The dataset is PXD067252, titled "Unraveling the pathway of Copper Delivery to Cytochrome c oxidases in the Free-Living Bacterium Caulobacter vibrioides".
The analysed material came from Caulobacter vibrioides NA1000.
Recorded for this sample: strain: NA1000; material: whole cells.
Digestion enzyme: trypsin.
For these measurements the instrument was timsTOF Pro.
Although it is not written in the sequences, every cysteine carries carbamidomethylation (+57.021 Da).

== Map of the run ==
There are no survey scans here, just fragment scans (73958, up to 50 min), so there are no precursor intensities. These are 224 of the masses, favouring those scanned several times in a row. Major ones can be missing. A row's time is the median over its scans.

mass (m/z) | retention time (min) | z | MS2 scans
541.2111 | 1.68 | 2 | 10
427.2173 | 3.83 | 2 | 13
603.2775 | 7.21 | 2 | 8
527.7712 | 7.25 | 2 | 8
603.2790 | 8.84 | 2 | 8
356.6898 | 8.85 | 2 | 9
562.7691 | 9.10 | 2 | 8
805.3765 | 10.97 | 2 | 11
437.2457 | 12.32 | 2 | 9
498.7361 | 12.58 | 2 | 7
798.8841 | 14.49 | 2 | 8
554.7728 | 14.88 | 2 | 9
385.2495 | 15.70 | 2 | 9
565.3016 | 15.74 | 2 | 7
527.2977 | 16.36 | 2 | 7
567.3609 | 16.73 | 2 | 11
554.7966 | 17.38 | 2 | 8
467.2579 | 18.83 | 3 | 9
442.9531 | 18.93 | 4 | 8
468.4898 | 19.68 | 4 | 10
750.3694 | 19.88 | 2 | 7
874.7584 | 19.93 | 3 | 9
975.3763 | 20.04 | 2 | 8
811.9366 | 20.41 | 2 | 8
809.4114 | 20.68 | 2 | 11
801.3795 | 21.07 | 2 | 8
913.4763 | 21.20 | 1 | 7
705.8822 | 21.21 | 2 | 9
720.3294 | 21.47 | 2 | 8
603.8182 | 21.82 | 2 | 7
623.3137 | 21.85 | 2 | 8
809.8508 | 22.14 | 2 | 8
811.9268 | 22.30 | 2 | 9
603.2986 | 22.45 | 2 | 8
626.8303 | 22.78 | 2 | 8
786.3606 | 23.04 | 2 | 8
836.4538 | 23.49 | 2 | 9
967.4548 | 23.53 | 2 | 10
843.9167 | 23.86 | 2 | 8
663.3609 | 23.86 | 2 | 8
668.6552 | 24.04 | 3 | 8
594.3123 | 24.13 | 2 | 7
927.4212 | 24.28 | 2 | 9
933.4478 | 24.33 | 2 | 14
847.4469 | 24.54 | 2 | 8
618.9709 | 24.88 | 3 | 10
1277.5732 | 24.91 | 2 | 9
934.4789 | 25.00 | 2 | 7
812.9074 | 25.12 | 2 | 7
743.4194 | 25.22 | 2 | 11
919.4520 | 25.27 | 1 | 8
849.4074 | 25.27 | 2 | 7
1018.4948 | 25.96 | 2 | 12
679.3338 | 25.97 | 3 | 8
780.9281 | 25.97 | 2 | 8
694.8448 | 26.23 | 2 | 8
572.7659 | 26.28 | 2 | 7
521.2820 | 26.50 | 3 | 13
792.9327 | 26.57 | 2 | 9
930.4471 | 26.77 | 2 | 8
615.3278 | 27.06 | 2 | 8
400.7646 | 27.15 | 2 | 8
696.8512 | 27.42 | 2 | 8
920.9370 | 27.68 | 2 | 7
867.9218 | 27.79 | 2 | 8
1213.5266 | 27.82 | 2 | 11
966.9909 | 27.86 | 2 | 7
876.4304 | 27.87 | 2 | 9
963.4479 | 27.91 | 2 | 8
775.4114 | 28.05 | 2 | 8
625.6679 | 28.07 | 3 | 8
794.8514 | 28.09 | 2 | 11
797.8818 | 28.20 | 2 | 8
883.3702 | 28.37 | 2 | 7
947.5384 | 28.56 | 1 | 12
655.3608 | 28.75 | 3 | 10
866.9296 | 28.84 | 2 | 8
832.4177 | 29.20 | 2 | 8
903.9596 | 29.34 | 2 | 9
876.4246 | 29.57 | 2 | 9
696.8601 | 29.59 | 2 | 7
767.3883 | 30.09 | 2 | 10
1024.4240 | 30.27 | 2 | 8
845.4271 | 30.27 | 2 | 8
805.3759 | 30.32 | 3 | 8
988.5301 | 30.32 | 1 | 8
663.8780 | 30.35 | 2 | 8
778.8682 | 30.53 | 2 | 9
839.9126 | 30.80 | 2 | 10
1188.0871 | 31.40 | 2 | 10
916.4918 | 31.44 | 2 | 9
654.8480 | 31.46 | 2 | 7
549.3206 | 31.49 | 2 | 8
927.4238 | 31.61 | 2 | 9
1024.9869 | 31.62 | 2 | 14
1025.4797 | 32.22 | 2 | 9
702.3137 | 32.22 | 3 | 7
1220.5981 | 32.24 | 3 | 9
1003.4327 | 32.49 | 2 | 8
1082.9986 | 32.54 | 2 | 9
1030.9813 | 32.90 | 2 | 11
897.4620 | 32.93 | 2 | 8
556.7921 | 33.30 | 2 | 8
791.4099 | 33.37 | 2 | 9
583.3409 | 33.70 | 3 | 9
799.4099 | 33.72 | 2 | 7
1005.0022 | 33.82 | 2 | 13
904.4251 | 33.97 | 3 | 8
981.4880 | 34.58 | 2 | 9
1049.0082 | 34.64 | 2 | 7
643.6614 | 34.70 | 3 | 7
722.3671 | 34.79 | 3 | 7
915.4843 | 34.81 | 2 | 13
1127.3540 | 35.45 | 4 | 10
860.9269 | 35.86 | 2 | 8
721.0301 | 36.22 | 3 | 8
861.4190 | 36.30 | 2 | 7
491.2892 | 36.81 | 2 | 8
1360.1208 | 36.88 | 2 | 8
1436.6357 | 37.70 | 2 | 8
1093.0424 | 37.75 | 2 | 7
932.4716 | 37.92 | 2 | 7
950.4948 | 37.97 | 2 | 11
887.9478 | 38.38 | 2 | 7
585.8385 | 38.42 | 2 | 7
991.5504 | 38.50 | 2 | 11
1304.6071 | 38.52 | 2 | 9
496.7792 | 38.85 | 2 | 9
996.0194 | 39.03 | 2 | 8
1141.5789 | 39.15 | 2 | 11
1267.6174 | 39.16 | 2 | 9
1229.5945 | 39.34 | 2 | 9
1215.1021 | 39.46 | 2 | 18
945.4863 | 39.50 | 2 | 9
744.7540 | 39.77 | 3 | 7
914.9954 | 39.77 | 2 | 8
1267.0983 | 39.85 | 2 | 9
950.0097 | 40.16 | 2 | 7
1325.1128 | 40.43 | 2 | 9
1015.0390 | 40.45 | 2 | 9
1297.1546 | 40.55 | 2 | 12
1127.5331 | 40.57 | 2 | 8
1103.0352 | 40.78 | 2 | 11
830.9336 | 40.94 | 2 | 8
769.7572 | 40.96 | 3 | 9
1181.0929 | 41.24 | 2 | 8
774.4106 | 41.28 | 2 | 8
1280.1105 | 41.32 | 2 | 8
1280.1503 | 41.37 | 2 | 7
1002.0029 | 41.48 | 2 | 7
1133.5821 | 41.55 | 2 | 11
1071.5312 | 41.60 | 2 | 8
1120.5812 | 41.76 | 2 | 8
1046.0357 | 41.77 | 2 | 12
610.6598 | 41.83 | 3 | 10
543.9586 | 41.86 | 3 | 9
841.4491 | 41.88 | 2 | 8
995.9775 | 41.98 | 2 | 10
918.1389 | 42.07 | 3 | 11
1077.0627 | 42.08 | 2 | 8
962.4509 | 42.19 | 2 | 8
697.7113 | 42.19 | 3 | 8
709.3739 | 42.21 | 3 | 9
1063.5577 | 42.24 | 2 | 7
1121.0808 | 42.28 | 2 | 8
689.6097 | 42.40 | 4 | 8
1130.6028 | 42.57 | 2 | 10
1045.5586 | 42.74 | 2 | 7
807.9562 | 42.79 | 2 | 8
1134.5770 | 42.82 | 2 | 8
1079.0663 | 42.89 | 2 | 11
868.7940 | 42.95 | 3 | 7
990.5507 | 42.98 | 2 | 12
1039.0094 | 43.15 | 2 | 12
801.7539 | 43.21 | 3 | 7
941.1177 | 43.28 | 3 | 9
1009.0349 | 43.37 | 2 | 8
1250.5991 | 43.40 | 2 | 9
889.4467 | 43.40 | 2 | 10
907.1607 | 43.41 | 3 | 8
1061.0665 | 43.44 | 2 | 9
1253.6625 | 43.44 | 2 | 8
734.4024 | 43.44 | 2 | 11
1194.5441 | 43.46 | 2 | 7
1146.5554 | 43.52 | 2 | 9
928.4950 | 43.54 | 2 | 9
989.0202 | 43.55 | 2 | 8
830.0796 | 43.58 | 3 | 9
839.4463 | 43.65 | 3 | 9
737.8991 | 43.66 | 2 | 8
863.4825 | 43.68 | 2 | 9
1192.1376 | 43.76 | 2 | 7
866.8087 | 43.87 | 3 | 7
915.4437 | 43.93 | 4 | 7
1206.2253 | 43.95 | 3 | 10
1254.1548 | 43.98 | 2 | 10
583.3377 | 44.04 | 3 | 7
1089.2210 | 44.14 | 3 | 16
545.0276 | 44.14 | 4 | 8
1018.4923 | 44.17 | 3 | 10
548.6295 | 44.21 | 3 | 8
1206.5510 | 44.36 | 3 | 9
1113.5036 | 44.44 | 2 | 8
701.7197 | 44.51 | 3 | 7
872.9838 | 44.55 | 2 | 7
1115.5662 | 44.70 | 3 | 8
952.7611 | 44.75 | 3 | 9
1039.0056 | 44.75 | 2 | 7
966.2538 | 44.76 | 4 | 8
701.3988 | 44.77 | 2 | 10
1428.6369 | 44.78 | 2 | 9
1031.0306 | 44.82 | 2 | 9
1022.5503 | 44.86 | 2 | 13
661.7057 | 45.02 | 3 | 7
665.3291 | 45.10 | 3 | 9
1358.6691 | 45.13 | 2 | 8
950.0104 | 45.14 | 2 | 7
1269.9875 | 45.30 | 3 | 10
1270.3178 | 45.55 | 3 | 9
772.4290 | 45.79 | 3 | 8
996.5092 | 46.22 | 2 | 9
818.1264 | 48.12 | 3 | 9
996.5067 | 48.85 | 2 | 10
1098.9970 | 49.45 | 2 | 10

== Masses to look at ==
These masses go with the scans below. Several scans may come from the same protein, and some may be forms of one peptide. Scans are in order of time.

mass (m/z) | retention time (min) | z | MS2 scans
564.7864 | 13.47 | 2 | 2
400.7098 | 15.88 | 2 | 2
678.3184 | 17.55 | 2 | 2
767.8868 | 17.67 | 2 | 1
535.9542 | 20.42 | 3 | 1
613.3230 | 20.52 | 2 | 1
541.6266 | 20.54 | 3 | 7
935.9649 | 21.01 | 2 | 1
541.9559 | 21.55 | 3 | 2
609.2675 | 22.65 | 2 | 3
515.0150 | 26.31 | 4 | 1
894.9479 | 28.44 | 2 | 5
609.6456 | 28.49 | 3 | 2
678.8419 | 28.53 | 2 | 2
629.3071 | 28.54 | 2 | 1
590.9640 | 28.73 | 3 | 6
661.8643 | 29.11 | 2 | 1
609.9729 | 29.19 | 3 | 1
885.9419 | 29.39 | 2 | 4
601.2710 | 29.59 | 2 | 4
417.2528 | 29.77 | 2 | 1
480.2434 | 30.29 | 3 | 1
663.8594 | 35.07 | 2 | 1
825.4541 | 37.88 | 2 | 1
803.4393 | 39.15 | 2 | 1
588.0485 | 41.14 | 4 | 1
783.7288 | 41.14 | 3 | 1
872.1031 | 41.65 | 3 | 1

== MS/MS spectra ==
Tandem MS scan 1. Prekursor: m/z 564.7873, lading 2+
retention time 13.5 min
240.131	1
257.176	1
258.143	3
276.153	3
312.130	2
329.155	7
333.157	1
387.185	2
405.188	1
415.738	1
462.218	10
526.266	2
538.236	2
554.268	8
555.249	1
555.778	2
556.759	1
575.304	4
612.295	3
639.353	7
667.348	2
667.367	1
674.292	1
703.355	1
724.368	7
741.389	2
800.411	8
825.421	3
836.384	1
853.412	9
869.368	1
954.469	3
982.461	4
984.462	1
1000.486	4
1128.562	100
Match: GRDPQIGEEK
Estimated probability: 99%
Protein: Elongation factor Tu (tufA, Q99QM0)
Matched peaks:
240.131	1 <?>
257.176	1 <?>
258.143	3 <y2-H2O>
276.153	3 <y2>
312.130	2 <b3-NH3>
329.155	7 <b3>
333.157	1 <?>
387.185	2 <y3-H2O>
405.188	1 <?>
415.738	1 <?>
462.218	10 <y4>
526.266	2 <?>
538.236	2 <?>
554.268	8 <b5>
555.249	1 <?>
555.778	2 <precursor-H2O 2+>
556.759	1 <?>
575.304	4 <y5>
612.295	3 <?>
639.353	7 <a6>
667.348	2 <b6>
667.367	1 <?>
674.292	1 <?>
703.355	1 <y6>
724.368	7 <b7>
741.389	2 <?>
800.411	8 <y7>
825.421	3 <a8>
836.384	1 <b8-NH3>
853.412	9 <b8>
869.368	1 <?>
954.469	3 <?>
982.461	4 <b9>
984.462	1 <?>
1000.486	4 <?>
1128.562	100 <precursor>

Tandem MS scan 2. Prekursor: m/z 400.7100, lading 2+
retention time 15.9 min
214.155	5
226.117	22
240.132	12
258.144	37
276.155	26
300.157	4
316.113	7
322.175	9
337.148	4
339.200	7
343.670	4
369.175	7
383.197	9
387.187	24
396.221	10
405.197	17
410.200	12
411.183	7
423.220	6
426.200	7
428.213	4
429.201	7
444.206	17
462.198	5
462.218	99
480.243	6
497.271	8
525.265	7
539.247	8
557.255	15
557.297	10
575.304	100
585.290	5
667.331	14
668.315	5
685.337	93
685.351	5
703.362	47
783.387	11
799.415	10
Against scan 1, this peptide measures about 328.15 Da lighter. Shared peaks include scan 1's y2, y4, y5 and y6. Shifted by that mass: that scan's b5 to 226.117 (b2 here), b6 to 339.200 (b3 here), b7 to 396.221 (b4 here), b8 to 525.265 (b5 here).
Match: PQIGEEK
Estimated probability: 99%
Protein: Elongation factor Tu (tufA, Q99QM0)
Matched peaks:
214.155	5 <?>
226.117	22 <b2>
240.132	12 <?>
258.144	37 <y2-H2O>
276.155	26 <y2>
300.157	4 <int(IGE)>
316.113	7 <int(GEE)>
322.175	9 <b3-NH3>
337.148	4 <?>
339.200	7 <b3>
343.670	4 <y6-NH3 2+>
369.175	7 <?>
383.197	9 <?>
387.187	24 <y3-H2O>
396.221	10 <b4>
405.197	17 <y3>
410.200	12 <?>
411.183	7 <?>
423.220	6 <?>
426.200	7 <?>
428.213	4 <int(QIGE)>
429.201	7 <?>
444.206	17 <y4-H2O>
462.198	5 <?>
462.218	99 <y4>
480.243	6 <?>
497.271	8 <a5>
525.265	7 <b5>
539.247	8 <?>
557.255	15 <?>
557.297	10 <y5-H2O>
575.304	100 <y5>
585.290	5 <?>
667.331	14 <?>
668.315	5 <?>
685.337	93 <?>
685.351	5 <y6-H2O>
703.362	47 <y6>
783.387	11 <?>
799.415	10 <?>

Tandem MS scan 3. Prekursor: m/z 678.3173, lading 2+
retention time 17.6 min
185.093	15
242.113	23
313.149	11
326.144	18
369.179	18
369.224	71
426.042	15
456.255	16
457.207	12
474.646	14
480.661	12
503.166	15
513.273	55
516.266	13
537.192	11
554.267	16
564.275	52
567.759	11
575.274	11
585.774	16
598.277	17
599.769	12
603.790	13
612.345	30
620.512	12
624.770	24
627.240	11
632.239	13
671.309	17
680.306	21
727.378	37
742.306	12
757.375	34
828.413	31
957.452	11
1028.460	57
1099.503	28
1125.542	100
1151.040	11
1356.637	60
Match: TEPAEAPEPESAK
Estimated probability: 90%
Protein: CLC voltage-gated chloride channel (CCNA_02638, A0A0H3CCM1)
Matched peaks:
185.093	15 <?>
242.113	23 <?>
313.149	11 <?>
326.144	18 <?>
369.179	18 <int(PAEA)>
369.224	71 <?>
426.042	15 <?>
456.255	16 <?>
457.207	12 <?>
474.646	14 <?>
480.661	12 <?>
503.166	15 <?>
513.273	55 <y5-H2O>
516.266	13 <?>
537.192	11 <?>
554.267	16 <y11-H2O 2+>
564.275	52 <?>
567.759	11 <?>
575.274	11 <?>
585.774	16 <?>
598.277	17 <?>
599.769	12 <?>
603.790	13 <?>
612.345	30 <?>
620.512	12 <?>
624.770	24 <?>
627.240	11 <?>
632.239	13 <?>
671.309	17 <?>
680.306	21 <?>
727.378	37 <?>
742.306	12 <?>
757.375	34 <y7>
828.413	31 <y8>
957.452	11 <y9>
1028.460	57 <?>
1099.503	28 <?>
1125.542	100 <y11>
1151.040	11 <?>
1356.637	60 <?>

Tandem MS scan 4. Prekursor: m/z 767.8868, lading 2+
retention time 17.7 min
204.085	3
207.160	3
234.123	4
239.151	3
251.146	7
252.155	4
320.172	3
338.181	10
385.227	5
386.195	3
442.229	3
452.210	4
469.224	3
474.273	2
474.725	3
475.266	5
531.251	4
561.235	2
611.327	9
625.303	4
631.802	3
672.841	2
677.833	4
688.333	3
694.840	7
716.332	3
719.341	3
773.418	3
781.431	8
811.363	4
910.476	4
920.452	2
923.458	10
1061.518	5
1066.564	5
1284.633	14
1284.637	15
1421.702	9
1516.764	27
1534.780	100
Match: LHEGYRWADFLK
Estimated probability: 90%
Protein: Metal-dependent hydrolase (CCNA_00695, A0A0H3C7L1)
Matched peaks:
204.085	3 <?>
207.160	3 <?>
234.123	4 <?>
239.151	3 <?>
251.146	7 <b2>
252.155	4 <?>
320.172	3 <?>
338.181	10 <?>
385.227	5 <?>
386.195	3 <?>
442.229	3 <?>
452.210	4 <?>
469.224	3 <?>
474.273	2 <?>
474.725	3 <?>
475.266	5 <?>
531.251	4 <?>
561.235	2 <?>
611.327	9 <?>
625.303	4 <?>
631.802	3 <?>
672.841	2 <?>
677.833	4 <?>
688.333	3 <?>
694.840	7 <b11 2+>
716.332	3 <?>
719.341	3 <?>
773.418	3 <?>
781.431	8 <?>
811.363	4 <?>
910.476	4 <?>
920.452	2 <?>
923.458	10 <?>
1061.518	5 <?>
1066.564	5 <?>
1284.633	14 <?>
1284.637	15 <y10>
1421.702	9 <y11>
1516.764	27 <?>
1534.780	100 <precursor>

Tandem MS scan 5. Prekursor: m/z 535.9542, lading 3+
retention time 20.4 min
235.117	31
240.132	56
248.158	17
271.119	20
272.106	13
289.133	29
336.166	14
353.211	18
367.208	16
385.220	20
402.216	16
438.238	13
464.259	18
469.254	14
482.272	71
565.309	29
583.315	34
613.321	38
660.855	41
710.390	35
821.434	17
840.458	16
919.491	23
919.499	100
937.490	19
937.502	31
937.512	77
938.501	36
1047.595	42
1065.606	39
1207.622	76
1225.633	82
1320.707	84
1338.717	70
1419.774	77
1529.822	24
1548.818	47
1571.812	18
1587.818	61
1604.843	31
Match: GQ(-17.03)VLCKPGSITPHTK
Estimated probability: 70%
Protein: Elongation factor Tu (tufA, Q99QM0), if the peptide is right
Matched peaks:
235.117	31 <int(PH)>
240.132	56 <a3>
248.158	17 <y2>
271.119	20 <?>
272.106	13 <?>
289.133	29 <int(CK)>
336.166	14 <int(TPH)>
353.211	18 <?>
367.208	16 <y3-H2O>
385.220	20 <y3>
402.216	16 <int(LCK)>
438.238	13 <?>
464.259	18 <y4-H2O>
469.254	14 <y9 2+>
482.272	71 <y4>
565.309	29 <y5-H2O>
583.315	34 <y5>
613.321	38 <y11 2+>
660.855	41 <y12-H2O 2+>
710.390	35 <y13-H2O 2+>
821.434	17 <?>
840.458	16 <y8>
919.491	23 <?>
919.499	100 <y9-H2O>
937.490	19 <?>
937.502	31 <?>
937.512	77 <y9>
938.501	36 <?>
1047.595	42 <y10-H2O>
1065.606	39 <y10>
1207.622	76 <y11-H2O>
1225.633	82 <y11>
1320.707	84 <y12-H2O>
1338.717	70 <y12>
1419.774	77 <y13-H2O>
1529.822	24 <?>
1548.818	47 <y14>
1571.812	18 <?>
1587.818	61 <?>
1604.843	31 <?>

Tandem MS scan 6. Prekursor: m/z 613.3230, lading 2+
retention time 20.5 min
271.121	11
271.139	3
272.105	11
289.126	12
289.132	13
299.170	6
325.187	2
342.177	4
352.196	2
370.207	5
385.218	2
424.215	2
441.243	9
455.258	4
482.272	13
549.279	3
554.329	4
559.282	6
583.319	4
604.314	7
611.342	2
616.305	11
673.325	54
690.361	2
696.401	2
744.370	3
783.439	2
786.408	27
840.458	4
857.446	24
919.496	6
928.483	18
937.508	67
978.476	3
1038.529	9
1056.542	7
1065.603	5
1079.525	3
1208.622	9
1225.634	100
Match: CKPGSITPHTK
Estimated probability: 99%
Protein: Elongation factor Tu (tufA, Q99QM0)
Matched peaks:
271.121	11 <b2-H2O>
271.139	3 <?>
272.105	11 <b2-NH3>
289.126	12 <?>
289.132	13 <b2>
299.170	6 <?>
325.187	2 <?>
342.177	4 <?>
352.196	2 <?>
370.207	5 <int(KPGS)>
385.218	2 <y3>
424.215	2 <?>
441.243	9 <?>
455.258	4 <?>
482.272	13 <y4>
549.279	3 <?>
554.329	4 <?>
559.282	6 <?>
583.319	4 <y5>
604.314	7 <precursor-H2O 2+>
611.342	2 <?>
616.305	11 <?>
673.325	54 <?>
690.361	2 <?>
696.401	2 <y6>
744.370	3 <b7>
783.439	2 <y7>
786.408	27 <?>
840.458	4 <y8>
857.446	24 <?>
919.496	6 <y9-H2O>
928.483	18 <?>
937.508	67 <y9>
978.476	3 <b9>
1038.529	9 <?>
1056.542	7 <?>
1065.603	5 <y10>
1079.525	3 <b10>
1208.622	9 <?>
1225.634	100 <precursor>

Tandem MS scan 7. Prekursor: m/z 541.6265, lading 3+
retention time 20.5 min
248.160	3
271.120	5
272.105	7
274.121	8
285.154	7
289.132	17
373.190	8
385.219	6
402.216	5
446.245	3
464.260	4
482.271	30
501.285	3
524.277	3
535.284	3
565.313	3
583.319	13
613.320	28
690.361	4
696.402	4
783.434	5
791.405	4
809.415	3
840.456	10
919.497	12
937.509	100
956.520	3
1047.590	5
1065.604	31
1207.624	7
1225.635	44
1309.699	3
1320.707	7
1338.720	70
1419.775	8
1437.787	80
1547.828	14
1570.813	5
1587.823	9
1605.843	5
Against scan 6, this peptide measures about 397.23 Da heavier. Shared peaks include that scan's y3, y4, y5, y6, y7, y9 and y10.
Match: GQVLCKPGSITPHTK
Estimated probability: 99%
Protein: Elongation factor Tu (tufA, Q99QM0)
Matched peaks:
248.160	3 <y2>
271.120	5 <?>
272.105	7 <?>
274.121	8 <int(LC)>
285.154	7 <b3>
289.132	17 <int(CK)>
373.190	8 <int(VLC)>
385.219	6 <y3>
402.216	5 <int(LCK)>
446.245	3 <?>
464.260	4 <y4-H2O>
482.271	30 <y4>
501.285	3 <int(VLCK)>
524.277	3 <?>
535.284	3 <?>
565.313	3 <y5-H2O>
583.319	13 <y5>
613.320	28 <y11 2+>
690.361	4 <?>
696.402	4 <y6>
783.434	5 <y7>
791.405	4 <?>
809.415	3 <?>
840.456	10 <?>
919.497	12 <y9-H2O>
937.509	100 <y9>
956.520	3 <?>
1047.590	5 <y10-H2O>
1065.604	31 <y10>
1207.624	7 <y11-H2O>
1225.635	44 <y11>
1309.699	3 <?>
1320.707	7 <y12-H2O>
1338.720	70 <y12>
1419.775	8 <y13-H2O>
1437.787	80 <y13>
1547.828	14 <y14-H2O>
1570.813	5 <?>
1587.823	9 <?>
1605.843	5 <?>

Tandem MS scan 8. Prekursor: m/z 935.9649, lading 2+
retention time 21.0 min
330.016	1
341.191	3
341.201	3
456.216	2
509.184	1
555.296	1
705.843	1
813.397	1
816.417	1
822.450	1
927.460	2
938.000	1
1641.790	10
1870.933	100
Match: TKPHCNIGTIGHVDHGK
Estimated probability: 90%
Protein: Elongation factor Tu (tufA, Q99QM0)
Matched peaks:
330.016	1 <?>
341.191	3 <y3>
341.201	3 <?>
456.216	2 <y4>
509.184	1 <?>
555.296	1 <y5>
705.843	1 <?>
813.397	1 <?>
816.417	1 <?>
822.450	1 <?>
927.460	2 <precursor-NH3 2+>
938.000	1 <?>
1641.790	10 <y15>
1870.933	100 <precursor>

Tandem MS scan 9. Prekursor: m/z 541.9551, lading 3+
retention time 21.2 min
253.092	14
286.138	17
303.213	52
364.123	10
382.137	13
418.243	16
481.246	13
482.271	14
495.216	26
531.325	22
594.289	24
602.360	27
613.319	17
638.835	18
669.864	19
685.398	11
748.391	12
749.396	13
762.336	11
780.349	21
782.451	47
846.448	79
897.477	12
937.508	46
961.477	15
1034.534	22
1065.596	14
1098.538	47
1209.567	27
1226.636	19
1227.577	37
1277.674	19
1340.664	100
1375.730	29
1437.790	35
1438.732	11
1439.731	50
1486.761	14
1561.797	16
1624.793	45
Relative to scan 7, the neutral mass is about 0.99 Da heavier. The peaks in common include that scan's y4, y9, y10, y11 2+ and y13. Moved by the same mass: that scan's b3 to 286.138.
Match: GQ(+0.98)VLCKPGSITPHTK
Estimated probability: 90%
Protein: Elongation factor Tu (tufA, Q99QM0)
Matched peaks:
253.092	14 <?>
286.138	17 <b3>
303.213	52 <?>
364.123	10 <?>
382.137	13 <?>
418.243	16 <?>
481.246	13 <?>
482.271	14 <y4>
495.216	26 <?>
531.325	22 <?>
594.289	24 <?>
602.360	27 <?>
613.319	17 <y11 2+>
638.835	18 <?>
669.864	19 <y12 2+>
685.398	11 <?>
748.391	12 <?>
749.396	13 <?>
762.336	11 <?>
780.349	21 <?>
782.451	47 <?>
846.448	79 <?>
897.477	12 <?>
937.508	46 <y9>
961.477	15 <?>
1034.534	22 <?>
1065.596	14 <y10>
1098.538	47 <?>
1209.567	27 <?>
1226.636	19 <?>
1227.577	37 <?>
1277.674	19 <?>
1340.664	100 <?>
1375.730	29 <?>
1437.790	35 <y13>
1438.732	11 <?>
1439.731	50 <?>
1486.761	14 <?>
1561.797	16 <?>
1624.793	45 <?>

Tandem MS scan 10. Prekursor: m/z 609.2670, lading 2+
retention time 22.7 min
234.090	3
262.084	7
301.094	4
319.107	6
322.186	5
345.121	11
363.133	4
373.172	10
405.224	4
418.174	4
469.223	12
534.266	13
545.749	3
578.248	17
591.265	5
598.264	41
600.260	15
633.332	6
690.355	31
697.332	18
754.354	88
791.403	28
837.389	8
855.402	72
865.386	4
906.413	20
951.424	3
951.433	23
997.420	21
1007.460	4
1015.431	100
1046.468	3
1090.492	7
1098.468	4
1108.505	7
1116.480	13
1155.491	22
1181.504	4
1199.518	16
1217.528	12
Match: TTCTGVEM(+15.99)FR
Estimated probability: 99%
Protein: Elongation factor Tu (tufA, Q99QM0)
Matched peaks:
234.090	3 <int(TC-CO)>
262.084	7 <int(TC)>
301.094	4 <int(CTG-H2O)>
319.107	6 <int(CTG)>
322.186	5 <y2>
345.121	11 <b3-H2O>
363.133	4 <b3>
373.172	10 <?>
405.224	4 <y3-CH4SO>
418.174	4 <int(CTGV)>
469.223	12 <y3>
534.266	13 <y4-CH4SO>
545.749	3 <?>
578.248	17 <?>
591.265	5 <?>
598.264	41 <y4>
600.260	15 <precursor-H2O 2+>
633.332	6 <y5-CH4SO>
690.355	31 <y6-CH4SO>
697.332	18 <y5>
754.354	88 <y6>
791.403	28 <y7-CH4SO>
837.389	8 <y7-H2O>
855.402	72 <y7>
865.386	4 <?>
906.413	20 <?>
951.424	3 <?>
951.433	23 <y8-CH4SO>
997.420	21 <y8-H2O>
1007.460	4 <?>
1015.431	100 <y8>
1046.468	3 <?>
1090.492	7 <?>
1098.468	4 <y9-H2O>
1108.505	7 <?>
1116.480	13 <y9>
1155.491	22 <?>
1181.504	4 <?>
1199.518	16 <?>
1217.528	12 <precursor>

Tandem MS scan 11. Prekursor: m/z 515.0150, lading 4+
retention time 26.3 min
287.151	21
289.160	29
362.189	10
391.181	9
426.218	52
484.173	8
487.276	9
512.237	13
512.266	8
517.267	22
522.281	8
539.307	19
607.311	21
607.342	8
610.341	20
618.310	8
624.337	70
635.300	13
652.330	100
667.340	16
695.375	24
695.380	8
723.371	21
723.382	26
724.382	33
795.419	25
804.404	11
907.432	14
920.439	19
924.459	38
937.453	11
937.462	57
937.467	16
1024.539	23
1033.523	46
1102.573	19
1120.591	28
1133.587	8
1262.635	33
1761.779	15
Match: FRPNHAVDPVEANALHGGR
Estimated probability: 99%
Protein: CLC voltage-gated chloride channel (CCNA_02638, A0A0H3CCM1)
Matched peaks:
287.151	21 <b2-NH3>
289.160	29 <y3>
362.189	10 <b6 2+>
391.181	9 <?>
426.218	52 <y4>
484.173	8 <?>
487.276	9 <?>
512.237	13 <?>
512.266	8 <y10 2+>
517.267	22 <?>
522.281	8 <y5-NH3>
539.307	19 <y5>
607.311	21 <?>
607.342	8 <?>
610.341	20 <y6>
618.310	8 <y12 2+>
624.337	70 <a5>
635.300	13 <b5-NH3>
652.330	100 <b5>
667.340	16 <b12 2+>
695.375	24 <a6>
695.380	8 <?>
723.371	21 <b6>
723.382	26 <?>
724.382	33 <y7>
795.419	25 <y8>
804.404	11 <?>
907.432	14 <y9-NH3>
920.439	19 <b8-NH3>
924.459	38 <y9>
937.453	11 <?>
937.462	57 <b8>
937.467	16 <?>
1024.539	23 <?>
1033.523	46 <?>
1102.573	19 <y11-H2O>
1120.591	28 <y11>
1133.587	8 <b10>
1262.635	33 <b11>
1761.779	15 <?>

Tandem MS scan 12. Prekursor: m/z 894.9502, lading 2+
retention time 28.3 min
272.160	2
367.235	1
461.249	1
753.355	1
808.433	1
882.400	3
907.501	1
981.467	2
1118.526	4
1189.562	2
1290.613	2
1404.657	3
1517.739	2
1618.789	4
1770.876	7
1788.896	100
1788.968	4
Match: GITINTAHVEYETANR
Estimated probability: 99%
Protein: Elongation factor Tu (tufA, Q99QM0)
Matched peaks:
272.160	2 <b3>
367.235	1 <b4-H2O>
461.249	1 <y4>
753.355	1 <y6>
808.433	1 <b8>
882.400	3 <y7>
907.501	1 <b9>
981.467	2 <y8>
1118.526	4 <y9>
1189.562	2 <y10>
1290.613	2 <y11>
1404.657	3 <y12>
1517.739	2 <y13>
1618.789	4 <y14>
1770.876	7 <?>
1788.896	100 <precursor>
1788.968	4 <?>

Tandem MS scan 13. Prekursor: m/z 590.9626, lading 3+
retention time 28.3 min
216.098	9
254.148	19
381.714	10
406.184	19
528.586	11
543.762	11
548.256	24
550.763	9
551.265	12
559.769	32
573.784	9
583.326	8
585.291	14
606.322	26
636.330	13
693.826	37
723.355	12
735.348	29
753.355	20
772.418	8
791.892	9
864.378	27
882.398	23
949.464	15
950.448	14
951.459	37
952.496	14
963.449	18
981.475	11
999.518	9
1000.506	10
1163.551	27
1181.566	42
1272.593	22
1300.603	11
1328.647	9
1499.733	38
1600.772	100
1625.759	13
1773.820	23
Match: not identified

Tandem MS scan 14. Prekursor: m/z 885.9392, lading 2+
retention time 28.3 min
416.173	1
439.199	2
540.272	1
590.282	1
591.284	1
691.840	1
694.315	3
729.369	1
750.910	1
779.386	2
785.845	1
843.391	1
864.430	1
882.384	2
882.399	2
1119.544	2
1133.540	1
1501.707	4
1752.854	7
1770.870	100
Match: GIT(-18.01)INTAHVEYETANR
Estimated probability: 20%
Alternative assignments: GITINT(-18.01)AHVEYETANR [20%]
Too few site-determining ions to place the modification firmly.
Protein: Elongation factor Tu (tufA, Q99QM0), if the peptide is right
Matched peaks, assuming the first:
416.173	1 <?>
439.199	2 <?>
540.272	1 <?>
590.282	1 <y5>
591.284	1 <?>
691.840	1 <?>
694.315	3 <y12-NH3 2+>
729.369	1 <?>
750.910	1 <?>
779.386	2 <?>
785.845	1 <?>
843.391	1 <?>
864.430	1 <?>
882.384	2 <?>
882.399	2 <y7>
1119.544	2 <?>
1133.540	1 <?>
1501.707	4 <?>
1752.854	7 <?>
1770.870	100 <precursor>

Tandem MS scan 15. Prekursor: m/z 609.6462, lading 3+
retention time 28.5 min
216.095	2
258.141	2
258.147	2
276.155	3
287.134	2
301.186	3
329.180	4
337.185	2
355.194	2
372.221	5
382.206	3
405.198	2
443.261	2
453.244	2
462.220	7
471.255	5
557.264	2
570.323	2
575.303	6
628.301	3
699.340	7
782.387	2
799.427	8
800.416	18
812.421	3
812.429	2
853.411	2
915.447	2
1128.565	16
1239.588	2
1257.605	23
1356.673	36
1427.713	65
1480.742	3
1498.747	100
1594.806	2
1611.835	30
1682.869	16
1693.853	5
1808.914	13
Compared with scan 1, the neutral mass is about 698.36 Da heavier. Recurring here: scan 1's y2, y4, y5 and y7.
Match: GSALAAVEGRDPQIGEEK
Estimated probability: 99%
Protein: Elongation factor Tu (tufA, Q99QM0)
Matched peaks:
216.095	2 <b3>
258.141	2 <?>
258.147	2 <y2-H2O>
276.155	3 <y2>
287.134	2 <?>
301.186	3 <a4>
329.180	4 <b4>
337.185	2 <?>
355.194	2 <?>
372.221	5 <?>
382.206	3 <b5-H2O>
405.198	2 <y3>
443.261	2 <a6>
453.244	2 <b6-H2O>
462.220	7 <y4>
471.255	5 <b6>
557.264	2 <?>
570.323	2 <b7>
575.303	6 <y5>
628.301	3 <?>
699.340	7 <?>
782.387	2 <?>
799.427	8 <?>
800.416	18 <y7>
812.421	3 <?>
812.429	2 <?>
853.411	2 <?>
915.447	2 <y8>
1128.565	16 <y10>
1239.588	2 <y11-H2O>
1257.605	23 <y11>
1356.673	36 <y12>
1427.713	65 <y13>
1480.742	3 <y14-H2O>
1498.747	100 <y14>
1594.806	2 <y15-NH3>
1611.835	30 <y15>
1682.869	16 <y16>
1693.853	5 <?>
1808.914	13 <?>

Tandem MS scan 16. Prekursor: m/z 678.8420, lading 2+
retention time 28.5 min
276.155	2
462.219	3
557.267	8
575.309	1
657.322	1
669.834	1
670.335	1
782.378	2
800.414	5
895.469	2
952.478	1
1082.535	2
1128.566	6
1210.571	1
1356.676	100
Compared with scan 1, the neutral mass is about 228.11 Da heavier. Shared peaks include that scan's y2, y4, y5 and y7. Shifted by that mass: scan 1's b3 to 557.267 (b5 here), b5 to 782.378 (b7 here), b6 to 895.469 (b8 here), b7 to 952.478 (b9 here), b9 to 1210.571 (b11 here).
Match: VEGRDPQIGEEK
Estimated probability: 99%
Protein: Elongation factor Tu (tufA, Q99QM0)
Matched peaks:
276.155	2 <y2>
462.219	3 <y4>
557.267	8 <b5>
575.309	1 <y5>
657.322	1 <?>
669.834	1 <precursor-H2O 2+>
670.335	1 <precursor-NH3 2+>
782.378	2 <b7>
800.414	5 <y7>
895.469	2 <b8>
952.478	1 <b9>
1082.535	2 <?>
1128.566	6 <y10>
1210.571	1 <b11>
1356.676	100 <precursor>

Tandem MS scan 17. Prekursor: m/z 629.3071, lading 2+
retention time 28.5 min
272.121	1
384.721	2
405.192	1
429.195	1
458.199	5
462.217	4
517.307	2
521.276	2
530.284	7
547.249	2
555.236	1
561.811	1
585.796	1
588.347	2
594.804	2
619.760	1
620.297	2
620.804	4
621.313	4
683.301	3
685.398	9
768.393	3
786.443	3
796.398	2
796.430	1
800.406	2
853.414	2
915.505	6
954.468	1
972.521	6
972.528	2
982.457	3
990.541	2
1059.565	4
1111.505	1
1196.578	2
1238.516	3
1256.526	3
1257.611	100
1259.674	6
Against scan 16, the neutral mass is about 99.07 Da lighter. Recurring here: that scan's y4 and y7. Moved by the same mass: scan 16's b5 to 458.199 (b4 here), b7 to 683.301 (b6 here), b8 to 796.398 (b7 here), b9 to 853.414 (b8 here), b11 to 1111.505 (b10 here).
Match: EGRDPQIGEEK
Estimated probability: 90%
Protein: Elongation factor Tu (tufA, Q99QM0)
Matched peaks:
272.121	1 <?>
384.721	2 <?>
405.192	1 <y3>
429.195	1 <?>
458.199	5 <b4>
462.217	4 <y4>
517.307	2 <?>
521.276	2 <?>
530.284	7 <?>
547.249	2 <b10-H2O 2+>
555.236	1 <?>
561.811	1 <?>
585.796	1 <?>
588.347	2 <?>
594.804	2 <?>
619.760	1 <?>
620.297	2 <precursor-H2O 2+>
620.804	4 <precursor-NH3 2+>
621.313	4 <?>
683.301	3 <b6>
685.398	9 <?>
768.393	3 <a7>
786.443	3 <?>
796.398	2 <b7>
796.430	1 <?>
800.406	2 <y7>
853.414	2 <b8>
915.505	6 <?>
954.468	1 <a9>
972.521	6 <?>
972.528	2 <?>
982.457	3 <b9>
990.541	2 <?>
1059.565	4 <?>
1111.505	1 <b10>
1196.578	2 <?>
1238.516	3 <?>
1256.526	3 <?>
1257.611	100 <precursor>
1259.674	6 <?>

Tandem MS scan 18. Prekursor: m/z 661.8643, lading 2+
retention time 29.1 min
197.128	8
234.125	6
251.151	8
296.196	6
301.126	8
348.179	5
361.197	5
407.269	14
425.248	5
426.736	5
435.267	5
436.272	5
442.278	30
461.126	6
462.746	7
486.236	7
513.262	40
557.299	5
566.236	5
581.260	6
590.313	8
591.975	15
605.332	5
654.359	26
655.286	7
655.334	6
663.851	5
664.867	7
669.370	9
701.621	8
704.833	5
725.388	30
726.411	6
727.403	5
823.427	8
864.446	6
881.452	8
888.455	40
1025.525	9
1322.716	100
Match: LALHYAPDAPVR
Estimated probability: 99%
Protein: Threonylcarbamoyl-AMP synthase (CCNA_03501, A0A0H3CDG1)
Matched peaks:
197.128	8 <int(PV)>
234.125	6 <?>
251.151	8 <int(LH)>
296.196	6 <?>
301.126	8 <?>
348.179	5 <?>
361.197	5 <?>
407.269	14 <?>
425.248	5 <y4-NH3>
426.736	5 <?>
435.267	5 <b4>
436.272	5 <?>
442.278	30 <y4>
461.126	6 <?>
462.746	7 <?>
486.236	7 <?>
513.262	40 <y9 2+>
557.299	5 <y5>
566.236	5 <?>
581.260	6 <?>
590.313	8 <?>
591.975	15 <?>
605.332	5 <y11 2+>
654.359	26 <y6>
655.286	7 <?>
655.334	6 <?>
663.851	5 <?>
664.867	7 <?>
669.370	9 <b6>
701.621	8 <?>
704.833	5 <?>
725.388	30 <y7>
726.411	6 <?>
727.403	5 <?>
823.427	8 <?>
864.446	6 <?>
881.452	8 <b8>
888.455	40 <y8>
1025.525	9 <y9>
1322.716	100 <precursor>

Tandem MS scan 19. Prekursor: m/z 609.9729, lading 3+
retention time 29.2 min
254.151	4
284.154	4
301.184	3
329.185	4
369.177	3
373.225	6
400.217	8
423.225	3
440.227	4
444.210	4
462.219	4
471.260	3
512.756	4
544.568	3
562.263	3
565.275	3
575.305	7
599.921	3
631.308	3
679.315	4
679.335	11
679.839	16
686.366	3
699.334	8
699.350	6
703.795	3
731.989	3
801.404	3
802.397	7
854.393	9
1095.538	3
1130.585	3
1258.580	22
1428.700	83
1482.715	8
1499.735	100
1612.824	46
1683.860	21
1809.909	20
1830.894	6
Compared with scan 15, this peptide measures about 0.98 Da heavier. The peaks in common include that scan's b4, b6, y4 and y5. Shifted by that mass: scan 15's y7 to 801.404, y11 to 1258.580, y13 to 1428.700, y14 to 1499.735, y15 to 1612.824.
Match: GSALAAVEGRDPQ(+0.98)IGEEK
Estimated probability: 95%
Protein: Elongation factor Tu (tufA, Q99QM0)
Matched peaks:
254.151	4 <?>
284.154	4 <?>
301.184	3 <?>
329.185	4 <b4>
369.177	3 <?>
373.225	6 <?>
400.217	8 <b5>
423.225	3 <?>
440.227	4 <?>
444.210	4 <y4-H2O>
462.219	4 <y4>
471.260	3 <b6>
512.756	4 <?>
544.568	3 <?>
562.263	3 <?>
565.275	3 <y10 2+>
575.305	7 <y5>
599.921	3 <?>
631.308	3 <?>
679.315	4 <?>
679.335	11 <y12 2+>
679.839	16 <y12 2+ 13C>
686.366	3 <?>
699.334	8 <?>
699.350	6 <?>
703.795	3 <?>
731.989	3 <?>
801.404	3 <y7>
802.397	7 <?>
854.393	9 <?>
1095.538	3 <?>
1130.585	3 <?>
1258.580	22 <y11>
1428.700	83 <y13>
1482.715	8 <y14-NH3>
1499.735	100 <y14>
1612.824	46 <y15>
1683.860	21 <y16>
1809.909	20 <?>
1830.894	6 <?>

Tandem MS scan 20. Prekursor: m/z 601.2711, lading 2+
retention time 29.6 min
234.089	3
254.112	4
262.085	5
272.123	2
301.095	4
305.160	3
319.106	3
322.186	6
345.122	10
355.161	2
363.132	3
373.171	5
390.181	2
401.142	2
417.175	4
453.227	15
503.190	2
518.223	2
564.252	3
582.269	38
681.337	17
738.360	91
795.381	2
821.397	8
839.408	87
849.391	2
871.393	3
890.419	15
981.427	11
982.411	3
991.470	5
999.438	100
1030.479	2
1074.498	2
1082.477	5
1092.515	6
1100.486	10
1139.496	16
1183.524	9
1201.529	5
Compared with scan 10, this peptide measures about 15.99 Da lighter. The peaks in common include scan 10's b3 and y2. Moved by the same mass: that scan's y3 to 453.227, y4 to 582.269, y5 to 681.337, y6 to 738.360, y7 to 839.408.
Match: TTCTGVEMFR
Estimated probability: 99%
Protein: Elongation factor Tu (tufA, Q99QM0)
Matched peaks:
234.089	3 <int(TC-CO)>
254.112	4 <?>
262.085	5 <int(TC)>
272.123	2 <?>
301.095	4 <int(CTG-H2O)>
305.160	3 <y2-NH3>
319.106	3 <int(CTG)>
322.186	6 <y2>
345.122	10 <b3-H2O>
355.161	2 <?>
363.132	3 <b3>
373.171	5 <?>
390.181	2 <?>
401.142	2 <?>
417.175	4 <?>
453.227	15 <y3>
503.190	2 <b5-H2O>
518.223	2 <?>
564.252	3 <?>
582.269	38 <y4>
681.337	17 <y5>
738.360	91 <y6>
795.381	2 <?>
821.397	8 <y7-H2O>
839.408	87 <y7>
849.391	2 <?>
871.393	3 <?>
890.419	15 <?>
981.427	11 <y8-H2O>
982.411	3 <y8-NH3>
991.470	5 <?>
999.438	100 <y8>
1030.479	2 <?>
1074.498	2 <?>
1082.477	5 <y9-H2O>
1092.515	6 <?>
1100.486	10 <y9>
1139.496	16 <?>
1183.524	9 <?>
1201.529	5 <precursor>

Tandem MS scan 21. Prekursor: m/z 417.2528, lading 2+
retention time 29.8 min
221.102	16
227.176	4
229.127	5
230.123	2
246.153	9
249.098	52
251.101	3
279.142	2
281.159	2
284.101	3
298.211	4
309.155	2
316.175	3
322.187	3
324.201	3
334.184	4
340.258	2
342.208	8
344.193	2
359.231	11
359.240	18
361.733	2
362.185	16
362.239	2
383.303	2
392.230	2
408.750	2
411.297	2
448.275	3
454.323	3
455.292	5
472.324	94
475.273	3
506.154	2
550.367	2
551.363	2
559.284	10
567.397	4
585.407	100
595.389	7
Match: (-18.01)-EHILLAR
Estimated probability: 90%
Protein: Elongation factor Tu (tufA, Q99QM0)
Matched peaks:
221.102	16 <a2>
227.176	4 <int(IL)>
229.127	5 <y2-NH3>
230.123	2 <?>
246.153	9 <y2>
249.098	52 <b2>
251.101	3 <?>
279.142	2 <?>
281.159	2 <?>
284.101	3 <?>
298.211	4 <int(LLA)>
309.155	2 <?>
316.175	3 <?>
322.187	3 <?>
324.201	3 <?>
334.184	4 <a3>
340.258	2 <int(ILL)>
342.208	8 <y3-NH3>
344.193	2 <?>
359.231	11 <?>
359.240	18 <y3>
361.733	2 <y6 2+>
362.185	16 <b3>
362.239	2 <?>
383.303	2 <?>
392.230	2 <?>
408.750	2 <?>
411.297	2 <int(ILLA)>
448.275	3 <?>
454.323	3 <?>
455.292	5 <y4-NH3>
472.324	94 <y4>
475.273	3 <b4>
506.154	2 <?>
550.367	2 <?>
551.363	2 <?>
559.284	10 <?>
567.397	4 <?>
585.407	100 <y5>
595.389	7 <?>

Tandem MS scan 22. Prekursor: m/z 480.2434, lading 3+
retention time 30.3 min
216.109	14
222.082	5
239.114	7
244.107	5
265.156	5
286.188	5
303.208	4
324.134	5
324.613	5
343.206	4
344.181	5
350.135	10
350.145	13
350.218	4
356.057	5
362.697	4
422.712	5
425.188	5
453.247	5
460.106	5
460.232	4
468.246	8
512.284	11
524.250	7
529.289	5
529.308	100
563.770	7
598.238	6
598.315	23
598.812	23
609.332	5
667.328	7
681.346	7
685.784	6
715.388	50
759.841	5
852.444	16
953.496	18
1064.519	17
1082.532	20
Match: GWIETHWPEKR
Estimated probability: 99%
Protein: Metal-dependent hydrolase (CCNA_00695, A0A0H3C7L1)
Matched peaks:
216.109	14 <a2>
222.082	5 <?>
239.114	7 <int(TH)>
244.107	5 <b2>
265.156	5 <y4 2+>
286.188	5 <y2-NH3>
303.208	4 <y2>
324.134	5 <?>
324.613	5 <?>
343.206	4 <?>
344.181	5 <int(IET)>
350.135	10 <?>
350.145	13 <?>
350.218	4 <?>
356.057	5 <?>
362.697	4 <?>
422.712	5 <?>
425.188	5 <?>
453.247	5 <?>
460.106	5 <?>
460.232	4 <?>
468.246	8 <y7-H2O 2+>
512.284	11 <y4-NH3>
524.250	7 <?>
529.289	5 <?>
529.308	100 <y4>
563.770	7 <?>
598.238	6 <?>
598.315	23 <y9 2+>
598.812	23 <y9 2+ 13C>
609.332	5 <?>
667.328	7 <?>
681.346	7 <?>
685.784	6 <?>
715.388	50 <y5>
759.841	5 <?>
852.444	16 <y6>
953.496	18 <y7>
1064.519	17 <y8-H2O>
1082.532	20 <y8>

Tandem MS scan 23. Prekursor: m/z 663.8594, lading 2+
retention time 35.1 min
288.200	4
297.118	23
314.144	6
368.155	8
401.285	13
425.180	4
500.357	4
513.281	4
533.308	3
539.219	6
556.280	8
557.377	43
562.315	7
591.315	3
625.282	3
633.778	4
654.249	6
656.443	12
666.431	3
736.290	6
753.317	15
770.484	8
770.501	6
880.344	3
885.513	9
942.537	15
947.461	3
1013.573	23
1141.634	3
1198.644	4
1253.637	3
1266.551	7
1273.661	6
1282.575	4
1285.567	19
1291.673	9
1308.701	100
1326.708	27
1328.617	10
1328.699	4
Match: QGQAGDNVGVLLR
Estimated probability: 99%
Protein: Elongation factor Tu (tufA, Q99QM0)
Matched peaks:
288.200	4 <y2>
297.118	23 <b3-NH3>
314.144	6 <b3>
368.155	8 <b4-NH3>
401.285	13 <y3>
425.180	4 <b5-NH3>
500.357	4 <y4>
513.281	4 <?>
533.308	3 <?>
539.219	6 <b6-H2O>
556.280	8 <?>
557.377	43 <y5>
562.315	7 <y11-H2O 2+>
591.315	3 <y12-NH3 2+>
625.282	3 <?>
633.778	4 <?>
654.249	6 <b7-NH3>
656.443	12 <y6>
666.431	3 <?>
736.290	6 <?>
753.317	15 <b8-NH3>
770.484	8 <y7>
770.501	6 <?>
880.344	3 <?>
885.513	9 <y8>
942.537	15 <y9>
947.461	3 <?>
1013.573	23 <y10>
1141.634	3 <y11>
1198.644	4 <y12>
1253.637	3 <?>
1266.551	7 <?>
1273.661	6 <?>
1282.575	4 <?>
1285.567	19 <?>
1291.673	9 <?>
1308.701	100 <?>
1326.708	27 <precursor>
1328.617	10 <?>
1328.699	4 <?>

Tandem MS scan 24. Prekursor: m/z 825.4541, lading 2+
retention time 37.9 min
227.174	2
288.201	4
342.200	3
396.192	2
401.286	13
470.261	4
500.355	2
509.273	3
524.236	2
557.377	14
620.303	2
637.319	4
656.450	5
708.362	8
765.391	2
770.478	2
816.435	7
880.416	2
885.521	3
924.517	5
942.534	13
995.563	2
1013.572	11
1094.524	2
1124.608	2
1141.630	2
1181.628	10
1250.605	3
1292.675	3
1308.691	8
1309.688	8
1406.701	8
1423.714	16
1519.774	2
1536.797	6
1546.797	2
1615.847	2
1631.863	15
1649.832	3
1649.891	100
Match: unassigned

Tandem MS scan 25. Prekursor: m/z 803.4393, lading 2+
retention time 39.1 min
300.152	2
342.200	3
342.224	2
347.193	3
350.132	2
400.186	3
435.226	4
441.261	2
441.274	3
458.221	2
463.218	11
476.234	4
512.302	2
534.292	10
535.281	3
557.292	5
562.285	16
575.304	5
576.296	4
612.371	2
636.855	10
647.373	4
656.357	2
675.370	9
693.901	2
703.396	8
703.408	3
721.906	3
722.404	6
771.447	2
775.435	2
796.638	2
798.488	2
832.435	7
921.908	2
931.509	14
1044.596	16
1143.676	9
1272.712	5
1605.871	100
Match: YGIEVIVEKVEAEK
Estimated probability: 99%
Protein: Cyclic-di-GMP phosphodiesterase, flagellum assembly factor TipF (tipF, A0A0H3C7P6)
Matched peaks:
300.152	2 <?>
342.200	3 <int(IEV)>
342.224	2 <?>
347.193	3 <y3>
350.132	2 <?>
400.186	3 <?>
435.226	4 <a4>
441.261	2 <?>
441.274	3 <?>
458.221	2 <y4-H2O>
463.218	11 <b4>
476.234	4 <y4>
512.302	2 <?>
534.292	10 <a5>
535.281	3 <?>
557.292	5 <y5-H2O>
562.285	16 <b5>
575.304	5 <y5>
576.296	4 <?>
612.371	2 <?>
636.855	10 <y11 2+>
647.373	4 <a6>
656.357	2 <?>
675.370	9 <b6>
693.901	2 <?>
703.396	8 <y6>
703.408	3 <?>
721.906	3 <y13 2+>
722.404	6 <?>
771.447	2 <?>
775.435	2 <?>
796.638	2 <?>
798.488	2 <?>
832.435	7 <y7>
921.908	2 <?>
931.509	14 <y8>
1044.596	16 <y9>
1143.676	9 <?>
1272.712	5 <y11>
1605.871	100 <precursor>

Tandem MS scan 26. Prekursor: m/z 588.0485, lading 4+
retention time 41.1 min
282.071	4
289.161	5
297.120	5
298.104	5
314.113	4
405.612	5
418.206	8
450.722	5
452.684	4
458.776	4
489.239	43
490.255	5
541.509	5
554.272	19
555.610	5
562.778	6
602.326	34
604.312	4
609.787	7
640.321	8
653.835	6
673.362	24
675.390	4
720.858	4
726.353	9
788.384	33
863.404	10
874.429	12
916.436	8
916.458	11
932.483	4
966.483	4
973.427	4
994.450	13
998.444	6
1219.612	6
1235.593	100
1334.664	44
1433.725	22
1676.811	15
Match: DRAPQASHMLQVVQDALAENR
Estimated probability: 99%
Protein: Cyclic-di-GMP phosphodiesterase, flagellum assembly factor TipF (tipF, A0A0H3C7P6)
Matched peaks:
282.071	4 <?>
289.161	5 <y2>
297.120	5 <?>
298.104	5 <?>
314.113	4 <?>
405.612	5 <?>
418.206	8 <y3>
450.722	5 <?>
452.684	4 <?>
458.776	4 <?>
489.239	43 <y4>
490.255	5 <?>
541.509	5 <?>
554.272	19 <b10 2+>
555.610	5 <?>
562.778	6 <?>
602.326	34 <y5>
604.312	4 <?>
609.787	7 <b11-NH3 2+>
640.321	8 <?>
653.835	6 <?>
673.362	24 <y6>
675.390	4 <?>
720.858	4 <?>
726.353	9 <b7>
788.384	33 <y7>
863.404	10 <b8>
874.429	12 <b16 2+>
916.436	8 <?>
916.458	11 <y8>
932.483	4 <?>
966.483	4 <b18 2+>
973.427	4 <?>
994.450	13 <b9>
998.444	6 <?>
1219.612	6 <?>
1235.593	100 <b11>
1334.664	44 <b12>
1433.725	22 <b13>
1676.811	15 <b15>

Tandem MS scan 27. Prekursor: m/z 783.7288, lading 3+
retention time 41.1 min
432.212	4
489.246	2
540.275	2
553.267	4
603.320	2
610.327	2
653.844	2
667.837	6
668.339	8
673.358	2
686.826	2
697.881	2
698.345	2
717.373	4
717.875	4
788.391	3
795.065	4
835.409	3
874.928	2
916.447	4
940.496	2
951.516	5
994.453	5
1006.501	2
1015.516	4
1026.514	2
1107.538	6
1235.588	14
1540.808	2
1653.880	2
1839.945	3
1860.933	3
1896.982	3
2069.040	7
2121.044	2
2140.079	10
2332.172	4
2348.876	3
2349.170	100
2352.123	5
Same neutral mass as scan 26, at another charge and at about the same time. Shared peaks include that scan's b9, b11, y4, y6, y7 and y8.
Match: DRAPQASHMLQVVQDALAENR
Estimated probability: 90%
Protein: Cyclic-di-GMP phosphodiesterase, flagellum assembly factor TipF (tipF, A0A0H3C7P6)
Matched peaks:
432.212	4 <b8 2+>
489.246	2 <y4>
540.275	2 <?>
553.267	4 <?>
603.320	2 <?>
610.327	2 <?>
653.844	2 <?>
667.837	6 <b12 2+>
668.339	8 <b12 2+ 13C>
673.358	2 <y6>
686.826	2 <?>
697.881	2 <?>
698.345	2 <?>
717.373	4 <b13 2+>
717.875	4 <b13 2+ 13C>
788.391	3 <y7>
795.065	4 <?>
835.409	3 <?>
874.928	2 <?>
916.447	4 <y8>
940.496	2 <?>
951.516	5 <?>
994.453	5 <b9>
1006.501	2 <?>
1015.516	4 <y9>
1026.514	2 <?>
1107.538	6 <b10>
1235.588	14 <b11>
1540.808	2 <?>
1653.880	2 <?>
1839.945	3 <?>
1860.933	3 <b17>
1896.982	3 <?>
2069.040	7 <?>
2121.044	2 <?>
2140.079	10 <?>
2332.172	4 <?>
2348.876	3 <?>
2349.170	100 <precursor>
2352.123	5 <?>

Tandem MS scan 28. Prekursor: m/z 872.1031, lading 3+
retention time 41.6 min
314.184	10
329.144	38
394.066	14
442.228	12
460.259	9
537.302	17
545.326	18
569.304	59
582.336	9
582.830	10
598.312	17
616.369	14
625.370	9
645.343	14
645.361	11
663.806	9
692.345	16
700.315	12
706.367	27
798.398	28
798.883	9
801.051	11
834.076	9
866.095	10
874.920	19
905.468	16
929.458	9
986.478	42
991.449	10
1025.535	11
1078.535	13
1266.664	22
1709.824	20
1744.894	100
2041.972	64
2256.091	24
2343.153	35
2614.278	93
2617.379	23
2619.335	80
Match: TGLSTLANFNDVDAAGTFIHPEPAR
Estimated probability: 90%
Protein: Uncharacterized protein (CCNA_02780, A0A0H3CAP8)
Matched peaks:
314.184	10 <?>
329.144	38 <int(NDV)>
394.066	14 <?>
442.228	12 <b5-H2O>
460.259	9 <?>
537.302	17 <?>
545.326	18 <?>
569.304	59 <y5>
582.336	9 <?>
582.830	10 <?>
598.312	17 <y11 2+>
616.369	14 <?>
625.370	9 <?>
645.343	14 <?>
645.361	11 <?>
663.806	9 <?>
692.345	16 <?>
700.315	12 <?>
706.367	27 <y6>
798.398	28 <y15 2+>
798.883	9 <?>
801.051	11 <?>
834.076	9 <?>
866.095	10 <precursor-H2O 3+>
874.920	19 <?>
905.468	16 <b9>
929.458	9 <?>
986.478	42 <?>
991.449	10 <?>
1025.535	11 <?>
1078.535	13 <?>
1266.664	22 <y12>
1709.824	20 <y16>
1744.894	100 <?>
2041.972	64 <y19>
2256.091	24 <y21>
2343.153	35 <y22>
2614.278	93 <precursor>
2617.379	23 <?>
2619.335	80 <?>

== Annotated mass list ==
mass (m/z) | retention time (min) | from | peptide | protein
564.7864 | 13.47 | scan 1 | GRDPQIGEEK | tufA
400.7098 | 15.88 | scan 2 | PQIGEEK | tufA
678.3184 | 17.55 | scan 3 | TEPAEAPEPESAK | CLC voltage-gated chloride channel (A0A0H3CCM1)
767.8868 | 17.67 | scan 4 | LHEGYRWADFLK | Metal-dependent hydrolase (A0A0H3C7L1)
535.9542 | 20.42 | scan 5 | GQ(-17.03)VLCKPGSITPHTK (uncertain) | tufA, if the peptide is right
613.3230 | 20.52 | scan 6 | CKPGSITPHTK | tufA
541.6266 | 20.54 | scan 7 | GQVLCKPGSITPHTK | tufA
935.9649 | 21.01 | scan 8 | TKPHCNIGTIGHVDHGK | tufA
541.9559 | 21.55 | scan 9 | GQ(+0.98)VLCKPGSITPHTK | tufA
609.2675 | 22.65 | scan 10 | TTCTGVEM(+15.99)FR | tufA
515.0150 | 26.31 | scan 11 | FRPNHAVDPVEANALHGGR | CLC voltage-gated chloride channel (A0A0H3CCM1)
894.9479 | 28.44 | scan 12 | GITINTAHVEYETANR | tufA
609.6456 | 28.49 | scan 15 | GSALAAVEGRDPQIGEEK | tufA
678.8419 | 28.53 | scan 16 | VEGRDPQIGEEK | tufA
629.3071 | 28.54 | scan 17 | EGRDPQIGEEK | tufA
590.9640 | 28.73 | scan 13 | unknown | -
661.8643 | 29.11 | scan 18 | LALHYAPDAPVR | Threonylcarbamoyl-AMP synthase (A0A0H3CDG1)
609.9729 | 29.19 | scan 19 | GSALAAVEGRDPQ(+0.98)IGEEK | tufA
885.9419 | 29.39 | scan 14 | GIT(-18.01)INTAHVEYETANR (only a guess) | tufA, if the peptide is right
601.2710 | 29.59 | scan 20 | TTCTGVEMFR | tufA
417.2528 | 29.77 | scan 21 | (-18.01)-EHILLAR | tufA
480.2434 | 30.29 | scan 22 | GWIETHWPEKR | Metal-dependent hydrolase (A0A0H3C7L1)
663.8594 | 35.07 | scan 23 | QGQAGDNVGVLLR | tufA
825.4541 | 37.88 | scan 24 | unknown | -
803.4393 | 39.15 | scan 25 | YGIEVIVEKVEAEK | tipF
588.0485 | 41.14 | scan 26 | DRAPQASHMLQVVQDALAENR | tipF
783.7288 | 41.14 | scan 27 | DRAPQASHMLQVVQDALAENR | tipF
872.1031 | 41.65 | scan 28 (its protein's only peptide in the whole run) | TGLSTLANFNDVDAAGTFIHPEPAR | Uncharacterized protein (A0A0H3CAP8) (rests on one peptide)

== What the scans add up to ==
- Scans 1, 2, 6, 7, 8, 9, 10, 12, 15, 16, 17, 19, 20, 21 and 23: 12 peptides of Elongation factor Tu (tufA, Q99QM0). These scans cover residues 9-25, 60-75, 118-124, 173-190, 256-265, 270-282 and 292-306 of its 396 residues. Scans 5 and 14 may belong here too.
- Scans 3 and 11: 2 peptides of CLC voltage-gated chloride channel (CCNA_02638, A0A0H3CCM1). These scans cover residues 2-14 and 128-146 of its 618 residues.
- Scans 4 and 22: 2 peptides of Metal-dependent hydrolase (CCNA_00695, A0A0H3C7L1). These scans cover residues 129-139 and 421-432 of its 544 residues.
- Scans 25, 26 and 27: 2 peptides of Cyclic-di-GMP phosphodiesterase, flagellum assembly factor TipF (tipF, A0A0H3C7P6). These scans cover residues 171-191 and 389-402 of its 452 residues.